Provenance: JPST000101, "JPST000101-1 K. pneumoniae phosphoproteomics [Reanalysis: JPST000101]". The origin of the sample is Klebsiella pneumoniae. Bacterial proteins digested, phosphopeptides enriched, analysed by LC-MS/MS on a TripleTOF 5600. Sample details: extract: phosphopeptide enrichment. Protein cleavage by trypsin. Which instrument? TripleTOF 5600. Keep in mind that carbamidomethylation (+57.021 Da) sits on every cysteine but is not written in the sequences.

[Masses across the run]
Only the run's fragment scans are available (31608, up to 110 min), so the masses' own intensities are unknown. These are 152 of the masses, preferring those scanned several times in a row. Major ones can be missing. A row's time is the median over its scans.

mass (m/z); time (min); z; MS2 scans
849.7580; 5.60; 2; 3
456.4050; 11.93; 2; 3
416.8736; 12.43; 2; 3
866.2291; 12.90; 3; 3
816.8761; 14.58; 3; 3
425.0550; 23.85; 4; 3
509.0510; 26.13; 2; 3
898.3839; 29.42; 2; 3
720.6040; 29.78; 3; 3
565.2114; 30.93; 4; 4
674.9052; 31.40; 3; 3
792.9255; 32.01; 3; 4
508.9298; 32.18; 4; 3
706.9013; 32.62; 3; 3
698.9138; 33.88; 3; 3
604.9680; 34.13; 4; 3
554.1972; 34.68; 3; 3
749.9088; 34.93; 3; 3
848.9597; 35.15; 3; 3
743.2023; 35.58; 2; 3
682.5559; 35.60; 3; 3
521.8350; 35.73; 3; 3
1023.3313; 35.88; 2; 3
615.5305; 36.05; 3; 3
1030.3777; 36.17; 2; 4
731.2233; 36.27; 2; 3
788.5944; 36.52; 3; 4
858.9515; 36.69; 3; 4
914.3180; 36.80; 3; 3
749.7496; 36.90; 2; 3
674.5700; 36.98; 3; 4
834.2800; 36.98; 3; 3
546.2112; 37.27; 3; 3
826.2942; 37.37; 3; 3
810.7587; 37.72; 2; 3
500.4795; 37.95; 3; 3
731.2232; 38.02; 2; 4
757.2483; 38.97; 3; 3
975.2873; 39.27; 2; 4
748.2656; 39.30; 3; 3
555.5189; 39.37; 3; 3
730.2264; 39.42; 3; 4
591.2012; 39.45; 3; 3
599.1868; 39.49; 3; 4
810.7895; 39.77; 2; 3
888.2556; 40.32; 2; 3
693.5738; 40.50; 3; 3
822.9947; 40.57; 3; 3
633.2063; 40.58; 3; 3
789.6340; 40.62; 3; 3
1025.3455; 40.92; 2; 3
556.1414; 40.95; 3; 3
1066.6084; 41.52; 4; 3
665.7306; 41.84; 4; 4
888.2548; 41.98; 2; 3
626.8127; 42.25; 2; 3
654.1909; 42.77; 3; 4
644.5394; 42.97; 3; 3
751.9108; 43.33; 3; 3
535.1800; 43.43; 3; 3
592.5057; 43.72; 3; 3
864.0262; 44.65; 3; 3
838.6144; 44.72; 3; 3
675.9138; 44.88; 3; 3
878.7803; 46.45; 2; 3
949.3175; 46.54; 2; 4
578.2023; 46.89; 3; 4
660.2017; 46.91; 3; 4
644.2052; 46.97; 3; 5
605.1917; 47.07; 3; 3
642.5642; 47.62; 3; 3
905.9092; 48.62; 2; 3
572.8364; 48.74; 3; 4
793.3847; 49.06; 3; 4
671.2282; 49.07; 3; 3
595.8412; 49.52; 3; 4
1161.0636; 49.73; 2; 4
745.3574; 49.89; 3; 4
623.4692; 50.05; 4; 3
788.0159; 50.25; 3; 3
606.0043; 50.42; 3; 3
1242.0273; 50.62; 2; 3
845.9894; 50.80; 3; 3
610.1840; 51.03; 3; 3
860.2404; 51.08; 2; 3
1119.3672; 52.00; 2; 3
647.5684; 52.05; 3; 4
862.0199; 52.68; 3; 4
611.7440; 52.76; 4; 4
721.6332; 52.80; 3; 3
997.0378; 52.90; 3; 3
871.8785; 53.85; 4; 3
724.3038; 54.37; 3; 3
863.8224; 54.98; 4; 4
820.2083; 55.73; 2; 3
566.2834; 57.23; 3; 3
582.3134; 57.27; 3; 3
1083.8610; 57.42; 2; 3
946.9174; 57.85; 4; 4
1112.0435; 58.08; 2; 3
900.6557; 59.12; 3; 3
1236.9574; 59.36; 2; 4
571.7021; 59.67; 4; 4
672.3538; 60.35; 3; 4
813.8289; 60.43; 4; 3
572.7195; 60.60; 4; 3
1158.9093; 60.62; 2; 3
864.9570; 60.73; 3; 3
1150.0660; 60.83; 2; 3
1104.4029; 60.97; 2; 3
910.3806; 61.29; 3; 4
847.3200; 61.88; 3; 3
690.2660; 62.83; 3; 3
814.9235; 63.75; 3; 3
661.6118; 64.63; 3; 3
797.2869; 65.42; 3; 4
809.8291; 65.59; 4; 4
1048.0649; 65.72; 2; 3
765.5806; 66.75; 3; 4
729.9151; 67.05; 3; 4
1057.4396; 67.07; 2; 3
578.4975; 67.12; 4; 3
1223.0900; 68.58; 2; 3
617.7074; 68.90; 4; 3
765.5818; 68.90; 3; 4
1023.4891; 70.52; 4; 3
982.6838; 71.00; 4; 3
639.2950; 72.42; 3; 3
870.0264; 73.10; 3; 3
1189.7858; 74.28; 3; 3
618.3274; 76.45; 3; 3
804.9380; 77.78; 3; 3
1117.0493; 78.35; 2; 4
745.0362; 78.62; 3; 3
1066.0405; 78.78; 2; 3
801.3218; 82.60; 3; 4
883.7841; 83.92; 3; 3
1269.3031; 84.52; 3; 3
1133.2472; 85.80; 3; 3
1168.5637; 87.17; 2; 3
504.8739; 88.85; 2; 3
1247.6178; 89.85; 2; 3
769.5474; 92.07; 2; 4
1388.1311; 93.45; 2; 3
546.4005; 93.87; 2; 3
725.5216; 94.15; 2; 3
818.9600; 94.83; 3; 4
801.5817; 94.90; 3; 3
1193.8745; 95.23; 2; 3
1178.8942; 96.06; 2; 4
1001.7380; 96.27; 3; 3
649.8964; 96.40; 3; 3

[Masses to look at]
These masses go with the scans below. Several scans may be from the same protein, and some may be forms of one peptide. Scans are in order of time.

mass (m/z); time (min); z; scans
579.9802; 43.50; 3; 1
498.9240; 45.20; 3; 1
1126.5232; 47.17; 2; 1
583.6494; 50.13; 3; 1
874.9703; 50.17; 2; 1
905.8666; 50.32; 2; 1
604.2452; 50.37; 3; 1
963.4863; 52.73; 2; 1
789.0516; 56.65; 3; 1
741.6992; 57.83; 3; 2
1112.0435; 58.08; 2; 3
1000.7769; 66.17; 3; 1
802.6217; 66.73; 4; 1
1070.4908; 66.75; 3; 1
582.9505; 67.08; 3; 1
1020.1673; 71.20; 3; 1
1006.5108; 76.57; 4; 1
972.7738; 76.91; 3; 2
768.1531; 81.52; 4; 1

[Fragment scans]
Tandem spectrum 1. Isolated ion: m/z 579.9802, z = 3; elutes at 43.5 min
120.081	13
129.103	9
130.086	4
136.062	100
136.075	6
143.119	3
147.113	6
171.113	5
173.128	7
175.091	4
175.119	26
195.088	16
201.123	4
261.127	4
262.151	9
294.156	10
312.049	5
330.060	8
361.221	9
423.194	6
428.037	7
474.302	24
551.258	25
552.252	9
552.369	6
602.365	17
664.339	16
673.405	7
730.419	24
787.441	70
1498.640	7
Interpreted peaks: y1 175.119 | y2 262.151 | y3 361.221 | y4 474.302 | y5 602.365 | y6 673.405 | y7 730.419 | y8 787.441 | b2 195.088 | b3 294.156 | b4 423.194 | b5 551.258 | b6 664.339 | internal LG-CO 143.119 | internal LG 171.113 | internal LS-CO 173.128 | internal LS 201.123
Top candidate: GHVEQLSSLGGAQLVSR (confidence 99%)

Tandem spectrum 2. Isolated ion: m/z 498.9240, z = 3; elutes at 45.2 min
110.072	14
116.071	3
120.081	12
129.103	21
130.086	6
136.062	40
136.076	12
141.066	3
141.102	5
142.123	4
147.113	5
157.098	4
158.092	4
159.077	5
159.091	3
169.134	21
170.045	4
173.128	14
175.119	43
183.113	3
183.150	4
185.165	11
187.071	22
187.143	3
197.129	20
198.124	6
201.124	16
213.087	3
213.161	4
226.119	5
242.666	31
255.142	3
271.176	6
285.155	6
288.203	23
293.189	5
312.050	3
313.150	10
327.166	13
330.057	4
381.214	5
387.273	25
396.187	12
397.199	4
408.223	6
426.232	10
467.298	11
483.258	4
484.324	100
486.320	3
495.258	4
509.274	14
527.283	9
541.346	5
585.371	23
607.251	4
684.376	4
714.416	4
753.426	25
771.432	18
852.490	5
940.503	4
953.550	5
Interpreted peaks: y1 175.119 | y2 288.203 | y3 387.273 | y4 484.324 | y4²⁺ 242.666 | y5 585.371 | y5²⁺ 293.189 | y6 714.416 | y7 771.432 | b2 201.124 | y1-NH3 158.092 | y2-NH3 271.176 | y4-NH3 467.298 | y7-H2O 753.426 | y8-H2O 852.490 | y9-H2O 953.550 | b2-H2O 183.113 | b4-H3PO4 327.166 | b5-H3PO4 426.232 | b6-H3PO4 527.283 | b6-H2O 607.251 | a2 173.128 | internal VG-CO 129.103 | internal VG 157.098 | internal GE-CO 159.077 | internal PV-CO 169.134 | internal VI-CO 185.165 | internal GE 187.071 | internal PV 197.129 | internal VI 213.161
Top candidate: LSGS[+79.9663]VTVGETPVIR (confidence 55%); LSGSVT[+79.9663]VGETPVIR (confidence 40%); LS[+79.9663]GSVTVGETPVIR (confidence 5%)

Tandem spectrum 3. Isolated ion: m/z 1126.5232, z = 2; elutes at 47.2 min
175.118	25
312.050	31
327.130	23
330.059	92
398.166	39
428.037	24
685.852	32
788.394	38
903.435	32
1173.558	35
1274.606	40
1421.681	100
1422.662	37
Interpreted peaks: y1 175.118 | y7 788.394 | y8 903.435 | y11 1173.558 | y12 1274.606 | y13 1421.681 | internal PDN 327.130 | internal PDNA 398.166
Top candidate: GNYPDNAVFTGNVDINQGNSR (confidence 90%)

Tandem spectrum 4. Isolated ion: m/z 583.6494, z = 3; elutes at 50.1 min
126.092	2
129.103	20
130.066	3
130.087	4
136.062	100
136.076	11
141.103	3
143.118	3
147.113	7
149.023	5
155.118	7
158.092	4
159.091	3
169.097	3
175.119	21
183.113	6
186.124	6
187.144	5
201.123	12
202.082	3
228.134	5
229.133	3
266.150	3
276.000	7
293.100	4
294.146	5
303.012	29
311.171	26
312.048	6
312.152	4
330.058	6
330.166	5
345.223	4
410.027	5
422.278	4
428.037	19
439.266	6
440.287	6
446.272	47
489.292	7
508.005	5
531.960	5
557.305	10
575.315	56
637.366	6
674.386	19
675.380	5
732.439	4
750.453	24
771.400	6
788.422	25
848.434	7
Interpreted peaks: y1 175.119 | y3 345.223 | y4 446.272 | y5 575.315 | y6 674.386 | y7 788.422 | b7 848.434 | y1-NH3 158.092 | y2-NH3 229.133 | y5-H2O 557.305 | y7-NH3 771.400 | b2-H3PO4 183.113 | b3-H3PO4 311.171 | b4-H3PO4 439.266 | b6-H3PO4 637.366 | b7-H3PO4 750.453 | b9-H3PO4²⁺ 489.292 | internal TV 201.123 | internal LN 228.134 | internal VET 330.166 | internal KPTI 440.287
Top candidate: S[+79.9663]LQKPTILNVETVAR (confidence 85%); SLQKPT[+79.9663]ILNVETVAR (confidence 15%)

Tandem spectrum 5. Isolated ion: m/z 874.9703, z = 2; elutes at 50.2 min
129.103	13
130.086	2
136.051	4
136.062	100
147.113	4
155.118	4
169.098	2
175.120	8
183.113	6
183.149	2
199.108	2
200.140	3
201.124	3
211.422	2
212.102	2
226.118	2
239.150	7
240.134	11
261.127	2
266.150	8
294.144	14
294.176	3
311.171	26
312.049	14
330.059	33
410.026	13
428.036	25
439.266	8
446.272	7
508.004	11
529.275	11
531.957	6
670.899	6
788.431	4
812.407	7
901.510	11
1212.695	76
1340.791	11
Same neutral mass as scan 4, at another charge and at about the same time. Recurring here: scan 4's y1, y4 and y7.
Interpreted peaks: y1 175.120 | y4 446.272 | y7 788.431 | y8 901.510 | y11 1212.695 | y12 1340.791 | y12²⁺ 670.899 | b2-H3PO4 183.113 | b3-H3PO4 311.171 | b4-H3PO4 439.266 | b9-H2O²⁺ 529.275
Top candidate: S[+79.9663]LQKPTILNVETVAR (confidence 99%)

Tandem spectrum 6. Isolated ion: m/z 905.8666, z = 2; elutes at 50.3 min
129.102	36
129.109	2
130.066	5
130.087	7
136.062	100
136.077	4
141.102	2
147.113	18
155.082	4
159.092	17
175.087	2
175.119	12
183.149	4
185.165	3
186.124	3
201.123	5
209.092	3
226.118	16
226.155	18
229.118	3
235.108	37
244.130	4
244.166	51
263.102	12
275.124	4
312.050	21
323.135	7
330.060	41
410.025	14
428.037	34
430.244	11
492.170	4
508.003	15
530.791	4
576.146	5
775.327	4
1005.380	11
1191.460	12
Interpreted peaks: y1 147.113 | y2 244.166 | y3 430.244 | y6 775.327 | y8 1005.380 | y9 1191.460 | b2 263.102 | b4 492.170 | y1-H2O 129.102 | y1-NH3 130.087 | y2-H2O 226.155 | a2 235.108 | Imm-W 159.092
Top candidate: DFNDKWDDDDDWPK (confidence 99%)

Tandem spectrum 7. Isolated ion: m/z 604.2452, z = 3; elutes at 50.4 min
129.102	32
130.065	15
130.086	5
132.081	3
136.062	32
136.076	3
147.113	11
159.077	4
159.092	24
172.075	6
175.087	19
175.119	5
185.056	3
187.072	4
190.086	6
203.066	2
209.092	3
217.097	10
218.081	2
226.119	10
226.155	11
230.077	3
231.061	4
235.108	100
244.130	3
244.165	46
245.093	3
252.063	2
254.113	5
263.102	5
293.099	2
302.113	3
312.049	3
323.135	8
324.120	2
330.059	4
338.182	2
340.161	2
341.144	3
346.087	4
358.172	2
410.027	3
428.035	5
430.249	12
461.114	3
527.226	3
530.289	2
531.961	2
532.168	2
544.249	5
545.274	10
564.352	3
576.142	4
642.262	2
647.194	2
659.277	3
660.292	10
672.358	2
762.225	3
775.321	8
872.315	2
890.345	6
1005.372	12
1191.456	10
The same neutral mass as scan 6, in a different charge state and at about the same time. Recurring here: scan 6's b2, y1, y2, y3, y6, y8 and y9.
Interpreted peaks: y1 147.113 | y2 244.165 | y3 430.249 | y4 545.274 | y5 660.292 | y6 775.321 | y7 890.345 | y8 1005.372 | y9 1191.456 | b2 263.102 | y1-H2O 129.102 | y1-NH3 130.086 | y2-H2O 226.155 | b2-H2O 245.093 | a2 235.108 | internal DD-CO 203.066 | internal ND 230.077 | internal DD 231.061 | internal DK 244.130 | internal WD 302.113 | internal DDD 346.087 | internal NDK 358.172 | internal DDDD 461.114 | internal WDDD 532.168 | internal NDKW 544.249 | Imm-W 159.092
Top candidate: DFNDKWDDDDDWPK (confidence 99%)

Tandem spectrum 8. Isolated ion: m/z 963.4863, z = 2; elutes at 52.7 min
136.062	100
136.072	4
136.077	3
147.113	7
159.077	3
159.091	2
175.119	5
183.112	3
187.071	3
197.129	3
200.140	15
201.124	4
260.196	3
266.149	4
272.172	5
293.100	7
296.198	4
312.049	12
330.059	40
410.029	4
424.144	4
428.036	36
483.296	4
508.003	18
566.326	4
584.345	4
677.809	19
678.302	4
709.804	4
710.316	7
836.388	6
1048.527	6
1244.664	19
Interpreted peaks: y1 147.113 | y2 260.196 | y7 836.388 | y9 1048.527 | y11 1244.664 | b2 200.140 | b2-NH3 183.112 | b5-H2O 483.296 | b6-H3PO4 584.345
Top candidate: AKSTLT[+79.9663]PVVISNMDEIK (confidence 50%); AKS[+79.9663]TLTPVVISNMDEIK (confidence 20%); AKST[+79.9663]LTPVVISNMDEIK (confidence 15%)

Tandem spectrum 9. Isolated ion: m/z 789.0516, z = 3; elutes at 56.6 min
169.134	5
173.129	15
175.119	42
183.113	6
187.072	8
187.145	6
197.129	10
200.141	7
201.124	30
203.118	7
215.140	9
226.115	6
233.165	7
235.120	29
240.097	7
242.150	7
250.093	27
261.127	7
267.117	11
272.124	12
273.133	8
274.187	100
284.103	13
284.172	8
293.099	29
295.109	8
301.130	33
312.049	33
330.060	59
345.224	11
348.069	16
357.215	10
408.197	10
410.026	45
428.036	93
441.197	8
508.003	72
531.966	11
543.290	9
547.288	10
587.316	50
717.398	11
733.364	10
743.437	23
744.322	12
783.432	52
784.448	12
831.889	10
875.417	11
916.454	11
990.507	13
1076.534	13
Interpreted peaks: y1 175.119 | y7 733.364 | y10 1076.534 | b2 301.130 | b7 744.322 | b8²⁺ 441.197 | a2 273.133
Top candidate: YHGLSADHIEYLTEEGVAAMR via the M+3 peak (confidence 75%)

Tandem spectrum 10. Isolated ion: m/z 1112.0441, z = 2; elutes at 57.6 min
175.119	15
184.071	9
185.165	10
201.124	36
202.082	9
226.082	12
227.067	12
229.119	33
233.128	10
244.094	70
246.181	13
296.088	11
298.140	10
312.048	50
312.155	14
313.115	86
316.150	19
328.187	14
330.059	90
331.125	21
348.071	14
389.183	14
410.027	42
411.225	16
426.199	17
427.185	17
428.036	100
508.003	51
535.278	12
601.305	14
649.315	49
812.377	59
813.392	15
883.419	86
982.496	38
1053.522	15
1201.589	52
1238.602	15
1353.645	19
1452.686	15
Interpreted peaks: y2 246.181 | y5 535.278 | y6 649.315 | y7 812.377 | y8 883.419 | y9 982.496 | y10 1053.522 | y12 1238.602 | y13 1353.645 | y14 1452.686 | b2 244.094 | b3 331.125 | b2-H2O 226.082 | b2-NH3 227.067 | b3-H2O 313.115 | b4-H2O 426.199 | b4-NH3 427.185 | internal NS-H2O 184.071 | internal SI 201.124 | internal NS 202.082 | internal ID 229.119 | internal SID-H2O 298.140 | internal SID 316.150 | internal DLV 328.187
Top candidate: DQSIDLVVDANAVAYNSSDVK (confidence 99%)

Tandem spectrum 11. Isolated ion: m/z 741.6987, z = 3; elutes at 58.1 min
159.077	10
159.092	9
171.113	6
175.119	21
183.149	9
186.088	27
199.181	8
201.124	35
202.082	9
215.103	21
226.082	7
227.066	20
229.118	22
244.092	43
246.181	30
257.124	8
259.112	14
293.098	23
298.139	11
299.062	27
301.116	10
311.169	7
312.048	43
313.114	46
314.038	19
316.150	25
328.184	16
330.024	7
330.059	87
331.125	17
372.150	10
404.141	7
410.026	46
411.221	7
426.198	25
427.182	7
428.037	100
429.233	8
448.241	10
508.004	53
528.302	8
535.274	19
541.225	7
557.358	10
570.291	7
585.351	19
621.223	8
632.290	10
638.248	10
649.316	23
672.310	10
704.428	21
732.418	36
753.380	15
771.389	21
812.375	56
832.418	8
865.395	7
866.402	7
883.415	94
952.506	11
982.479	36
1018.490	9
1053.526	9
The same neutral mass as scan 10, in a different charge state. Shared peaks include that scan's b3, y2, y5, y6, y7, y8, y9 and y10.
Interpreted peaks: y2 246.181 | y4 448.241 | y5 535.274 | y6 649.316 | y7 812.375 | y8 883.415 | y9 982.479 | y10 1053.526 | b2 244.092 | b3 331.125 | b6 672.310 | b7 771.389 | y6-NH3 632.290 | y8-H2O 865.395 | b2-H2O 226.082 | b2-NH3 227.066 | b3-H2O 313.114 | b4-H2O 426.198 | b4-NH3 427.182 | b5-H2O 541.225 | b7-H2O 753.380 | internal ANA 257.124 | internal SID-H2O 298.139 | internal DAN 301.116 | internal SID 316.150 | internal DLV 328.184 | internal DANA 372.150 | internal NSSD 404.141 | internal SIDL 429.233 | y8-H2O+i 866.402
Top candidate: DQSIDLVVDANAVAYNSSDVK (confidence 99%)

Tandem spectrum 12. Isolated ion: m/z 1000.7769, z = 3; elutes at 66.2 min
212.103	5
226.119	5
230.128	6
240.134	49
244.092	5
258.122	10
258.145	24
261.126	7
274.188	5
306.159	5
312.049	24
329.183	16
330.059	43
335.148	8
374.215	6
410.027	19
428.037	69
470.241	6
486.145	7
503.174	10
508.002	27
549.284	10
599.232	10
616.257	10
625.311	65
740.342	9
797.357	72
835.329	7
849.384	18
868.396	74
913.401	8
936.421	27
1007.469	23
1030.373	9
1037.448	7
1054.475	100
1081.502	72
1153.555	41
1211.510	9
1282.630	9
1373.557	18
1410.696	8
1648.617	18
Interpreted peaks: y4 625.311 | y5 740.342 | y6 797.357 | y7 868.396 | y8 1054.475 | y9 1153.555 | y12 1410.696 | b5 503.174 | b6 616.257 | y8-NH3 1037.448 | b5-NH3 486.145 | b6-NH3 599.232 | internal WA-CO 230.128 | internal EN 244.092 | internal WA 258.122
Top candidate: TGDDNINWENNDTTGSLVWAGDTYWR (confidence 90%)
Likely interfering peptide: ASVAWFFEGCGHCDYCNSGNETLCR, 3+, precursor 999.73. Ions: b3 258.145 | b4 329.183 | y2 335.148 | y4 549.284 | y7 849.384 | y8 936.421 | y11 1373.557 | y13 1648.617

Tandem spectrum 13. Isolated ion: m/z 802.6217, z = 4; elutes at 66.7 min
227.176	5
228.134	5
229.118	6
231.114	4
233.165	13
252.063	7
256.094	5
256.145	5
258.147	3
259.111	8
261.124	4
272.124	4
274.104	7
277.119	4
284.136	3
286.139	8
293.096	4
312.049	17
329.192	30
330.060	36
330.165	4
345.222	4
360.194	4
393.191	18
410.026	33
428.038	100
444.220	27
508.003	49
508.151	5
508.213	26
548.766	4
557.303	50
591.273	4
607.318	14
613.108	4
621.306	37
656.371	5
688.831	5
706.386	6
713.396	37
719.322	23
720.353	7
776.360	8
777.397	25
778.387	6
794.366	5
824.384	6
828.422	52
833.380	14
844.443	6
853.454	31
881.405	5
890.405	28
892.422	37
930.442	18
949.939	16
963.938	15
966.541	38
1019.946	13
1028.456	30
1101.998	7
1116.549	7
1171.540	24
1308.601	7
Interpreted peaks: y3 393.191 | y4 508.213 | y5 621.306 | y7 777.397 | y8 892.422 | b3 274.104 | b11 1171.540 | b12 1308.601 | b13²⁺ 719.322 | b15²⁺ 833.380 | b16²⁺ 890.405 | b17²⁺ 963.938 | b18²⁺ 1028.456 | b19²⁺ 1101.998 | y3-CH4SO 329.192 | y4-CH4SO 444.220 | y5-CH4SO 557.303 | y6-CH4SO 656.371 | y7-CH4SO 713.396 | y8-CH4SO 828.422 | b3-H2O 256.094 | b15-H2O²⁺ 824.384 | b16-H2O²⁺ 881.405 | b18-NH3²⁺ 1019.946 | internal DGV 272.124 | internal IDG 286.139
Top candidate: DGTINVDHGYVHEIDNFEFIDGVIDAM[+15.9949]R (confidence 99%)

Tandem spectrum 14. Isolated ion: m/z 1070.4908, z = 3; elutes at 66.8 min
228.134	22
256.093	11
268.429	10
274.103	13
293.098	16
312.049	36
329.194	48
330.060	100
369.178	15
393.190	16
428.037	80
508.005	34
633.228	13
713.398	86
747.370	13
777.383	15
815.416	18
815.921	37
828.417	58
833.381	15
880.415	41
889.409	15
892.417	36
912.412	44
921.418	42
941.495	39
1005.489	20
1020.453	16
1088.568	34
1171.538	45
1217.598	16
Interpreted peaks: y3 393.190 | y7 777.383 | y8 892.417 | y9 1005.489 | b3 274.103 | b11 1171.538 | b15²⁺ 833.381 | y3-CH4SO 329.194 | y8-CH4SO 828.417 | y10-CH4SO 1088.568 | b3-H2O 256.093 | b4-H2O 369.178 | b18-NH3²⁺ 1020.453
Top candidate: DGTINVDHGYVHEIDN[+0.9840]FEFIDGVIDAM[+15.9949]R via the M+1 peak (confidence 75%); DGTINVDHGYVHEIDNFEFIDGVIDAM[+15.9949]R via the M+2 peak (confidence 15%)

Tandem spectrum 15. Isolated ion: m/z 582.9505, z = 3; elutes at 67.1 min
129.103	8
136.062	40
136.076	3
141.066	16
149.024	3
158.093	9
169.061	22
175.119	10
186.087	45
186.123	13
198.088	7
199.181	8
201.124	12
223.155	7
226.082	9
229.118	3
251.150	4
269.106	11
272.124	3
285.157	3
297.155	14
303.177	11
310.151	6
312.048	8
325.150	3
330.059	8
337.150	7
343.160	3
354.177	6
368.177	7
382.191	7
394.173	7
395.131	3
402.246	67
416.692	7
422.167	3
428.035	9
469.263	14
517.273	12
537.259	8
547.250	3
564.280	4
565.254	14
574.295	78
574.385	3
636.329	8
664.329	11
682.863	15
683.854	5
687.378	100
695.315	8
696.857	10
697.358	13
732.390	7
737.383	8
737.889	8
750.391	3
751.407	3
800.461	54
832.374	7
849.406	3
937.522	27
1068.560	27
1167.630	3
Interpreted peaks: y1 175.119 | y3 303.177 | y4 402.246 | y5 517.273 | y6 574.295 | y7 687.378 | y8 800.461 | y9 937.522 | y9²⁺ 469.263 | y10 1068.560 | y11 1167.630 | b2 186.087 | b3 285.157 | y13-H3PO4²⁺ 682.863 | y14-H3PO4²⁺ 732.390 | b2-NH3 169.061 | b4-H3PO4 354.177 | b8-H3PO4 849.406 | a2 158.093 | internal HI-CO 223.155 | internal HI 251.150 | internal MH 269.106 | internal GDV 272.124 | internal GDVA 343.160 | internal VMH 368.177 | internal MHI 382.191 | internal VS[+79.9663]Q 395.131
Top candidate: ANVS[+79.9663]QVMHIIGDVAGR (confidence 99%)

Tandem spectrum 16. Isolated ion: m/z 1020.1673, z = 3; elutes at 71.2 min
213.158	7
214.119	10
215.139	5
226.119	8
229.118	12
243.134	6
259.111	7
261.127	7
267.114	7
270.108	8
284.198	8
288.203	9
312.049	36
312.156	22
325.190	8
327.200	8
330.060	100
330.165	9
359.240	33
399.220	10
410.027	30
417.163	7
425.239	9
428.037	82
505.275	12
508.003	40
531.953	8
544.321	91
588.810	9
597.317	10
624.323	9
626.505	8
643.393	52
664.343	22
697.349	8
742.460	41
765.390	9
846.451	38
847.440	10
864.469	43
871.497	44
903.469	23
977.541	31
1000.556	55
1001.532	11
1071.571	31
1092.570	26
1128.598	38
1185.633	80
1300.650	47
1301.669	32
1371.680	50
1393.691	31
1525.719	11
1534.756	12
Interpreted peaks: y2 288.203 | y3 359.240 | y5 544.321 | y6 643.393 | y7 742.460 | y8 871.497 | y9 1000.556 | y10 1071.571 | y11 1128.598 | y12 1185.633 | y13 1300.650 | y14 1371.680 | y15 1534.756 | b7 664.343 | b8 765.390 | b9 864.469 | b10 977.541 | b11 1092.570 | b12²⁺ 597.317 | b14 1393.691 | b14²⁺ 697.349 | b9-H2O 846.451 | internal VI 213.158 | internal LT 215.139 | internal ID 229.118 | internal IDT-H2O 312.156 | internal IDT 330.165 | internal DTAE 417.163
Top candidate: AGIDHGLTVIDTAEMYADGGAEEVVGQAIR (confidence 99%)

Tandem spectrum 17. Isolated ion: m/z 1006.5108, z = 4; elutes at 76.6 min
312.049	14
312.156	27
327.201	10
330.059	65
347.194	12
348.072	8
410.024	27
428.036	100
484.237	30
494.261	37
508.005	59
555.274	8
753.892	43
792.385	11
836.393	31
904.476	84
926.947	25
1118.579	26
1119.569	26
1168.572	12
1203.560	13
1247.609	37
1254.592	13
Interpreted peaks: y3 347.194 | y4 494.261 | y8 904.476 | y10 1118.579 | y11 1247.609 | b17²⁺ 926.947 | b22²⁺ 1168.572 | b5-H3PO4 484.237 | b22-H3PO4²⁺ 1119.569 | internal DVP 312.156 | internal IVN 327.201
Top candidate: SLVS[+79.9663]DDKKDTGTIEIVAPLSGEIVNIEDVPDVVFAEK via the M+1 peak (confidence 25%); S[+79.9663]LVSDDKKDTGTIEIVAPLSGEIVNIEDVPDVVFAEK via the M+1 peak (confidence 15%); SLVSDDKKDTGT[+79.9663]IEIVAPLSGEIVNIEDVPDVVFAEK via the M+1 peak (confidence 5%); SLVSDDKKDT[+79.9663]GTIEIVAPLSGEIVNIEDVPDVVFAEK via the M+1 peak (confidence 5%)

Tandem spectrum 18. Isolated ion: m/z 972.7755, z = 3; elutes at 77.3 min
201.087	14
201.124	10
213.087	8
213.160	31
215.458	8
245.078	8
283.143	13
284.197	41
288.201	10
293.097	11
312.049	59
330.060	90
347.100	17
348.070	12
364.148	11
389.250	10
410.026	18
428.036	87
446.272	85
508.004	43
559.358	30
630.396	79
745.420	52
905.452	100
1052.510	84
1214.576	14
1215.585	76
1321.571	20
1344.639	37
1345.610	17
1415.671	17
Interpreted peaks: no assignments
Top candidate: no reliable match

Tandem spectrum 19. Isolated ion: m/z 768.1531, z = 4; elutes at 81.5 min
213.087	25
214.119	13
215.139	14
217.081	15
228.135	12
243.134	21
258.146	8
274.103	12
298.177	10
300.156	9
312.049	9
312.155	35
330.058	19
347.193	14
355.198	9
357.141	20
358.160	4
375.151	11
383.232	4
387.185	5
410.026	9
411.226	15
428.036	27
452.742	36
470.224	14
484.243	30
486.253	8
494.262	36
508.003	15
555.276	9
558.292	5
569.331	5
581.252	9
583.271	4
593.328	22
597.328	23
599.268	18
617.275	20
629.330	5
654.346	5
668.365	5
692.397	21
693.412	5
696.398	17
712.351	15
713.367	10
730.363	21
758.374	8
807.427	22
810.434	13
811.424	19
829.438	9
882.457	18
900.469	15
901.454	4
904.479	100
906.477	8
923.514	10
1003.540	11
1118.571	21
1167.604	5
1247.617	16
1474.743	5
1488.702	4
Interpreted peaks: y3 347.193 | y4 494.262 | y5 593.328 | y6 692.397 | y7 807.427 | y8 904.479 | y8²⁺ 452.742 | y9 1003.540 | y10 1118.571 | y11 1247.617 | y13 1474.743 | b2 217.081 | b3 274.103 | b4 375.151 | b6 617.275 | b7 730.363 | b8 829.438 | b9 900.469 | y2-H2O 258.146 | b4-H2O 357.141 | b5-H2O 470.224 | b6-H2O 599.268 | b7-H2O 712.351 | b8-H2O 811.424 | b9-H2O 882.457 | internal PD 213.087 | internal VN 214.119 | internal TI 215.139 | internal NI 228.135 | internal IE 243.134 | internal PLS 298.177 | internal GEI 300.156 | internal DVP 312.155 | internal PLSG 355.198 | internal IED 358.160 | internal LSGE 387.185 | internal VPDV 411.226 | internal PLSGE 484.243 | internal PDVVF 558.292 | internal PLSGEI 597.328 | internal PDVVFA 629.330
Top candidate: DTGTIEIVAPLSGEIVNIEDVPDVVFAEK (confidence 99%)

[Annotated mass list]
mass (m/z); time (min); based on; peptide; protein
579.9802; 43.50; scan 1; GHVEQLSSLGGAQLVSR; hutI
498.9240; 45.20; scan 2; LSGS[+79.9663]VTVGETPVIR (site uncertain); crr
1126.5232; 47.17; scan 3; GNYPDNAVFTGNVDINQGNSR; lptD
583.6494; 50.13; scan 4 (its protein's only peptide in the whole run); S[+79.9663]LQKPTILNVETVAR (site uncertain); ADP compounds hydrolase NudE (A0A2X3CMK7) (rests on one peptide)
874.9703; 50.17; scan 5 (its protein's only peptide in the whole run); S[+79.9663]LQKPTILNVETVAR; ADP compounds hydrolase NudE (A0A2X3CMK7) (rests on one peptide)
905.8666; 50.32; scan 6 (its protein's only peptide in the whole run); DFNDKWDDDDDWPK; UPF0370 protein B5L96_12860 (A0A0J4RGC7) (rests on one peptide)
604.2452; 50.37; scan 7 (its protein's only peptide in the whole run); DFNDKWDDDDDWPK; UPF0370 protein B5L96_12860 (A0A0J4RGC7) (rests on one peptide)
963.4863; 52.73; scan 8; AKSTLT[+79.9663]PVVISNMDEIK (site uncertain); crr
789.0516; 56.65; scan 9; YHGLSADHIEYLTEEGVAAMR via the M+3 peak (uncertain); hutI, if the peptide is right
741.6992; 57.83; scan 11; DQSIDLVVDANAVAYNSSDVK; skp
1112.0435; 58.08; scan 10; DQSIDLVVDANAVAYNSSDVK; skp
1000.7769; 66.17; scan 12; TGDDNINWENNDTTGSLVWAGDTYWR; lptD
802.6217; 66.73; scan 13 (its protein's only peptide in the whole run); DGTINVDHGYVHEIDNFEFIDGVIDAM[+15.9949]R; gmhB (rests on one peptide)
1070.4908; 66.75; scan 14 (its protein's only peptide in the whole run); DGTINVDHGYVHEIDN[+0.9840]FEFIDGVIDAM[+15.9949]R via the M+1 peak (uncertain); gmhB (rests on one peptide)
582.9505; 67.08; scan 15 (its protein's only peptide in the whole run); ANVS[+79.9663]QVMHIIGDVAGR; prsA (rests on one peptide)
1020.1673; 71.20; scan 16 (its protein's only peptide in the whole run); AGIDHGLTVIDTAEMYADGGAEEVVGQAIR; Putative an aldehyde reductase (A0A486UNI1) (rests on one peptide)
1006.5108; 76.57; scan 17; SLVS[+79.9663]DDKKDTGTIEIVAPLSGEIVNIEDVPDVVFAEK via the M+1 peak (only a guess); crr, if the peptide is right
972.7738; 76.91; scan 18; unlabelled; -
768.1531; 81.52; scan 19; DTGTIEIVAPLSGEIVNIEDVPDVVFAEK; crr

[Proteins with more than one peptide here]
- Scans 2, 8 and 19: 3 peptides of PTS system glucose-specific EIIA component (crr, W9BB51). These scans cover residues 17-45, 132-148 and 153-166 of its 169 residues. Scan 17 may belong here too.
- Scans 3 and 12: 2 peptides of LPS-assembly protein LptD (lptD, A0A377XZX4). These scans cover residues 61-81 and 587-612 of its 782 residues.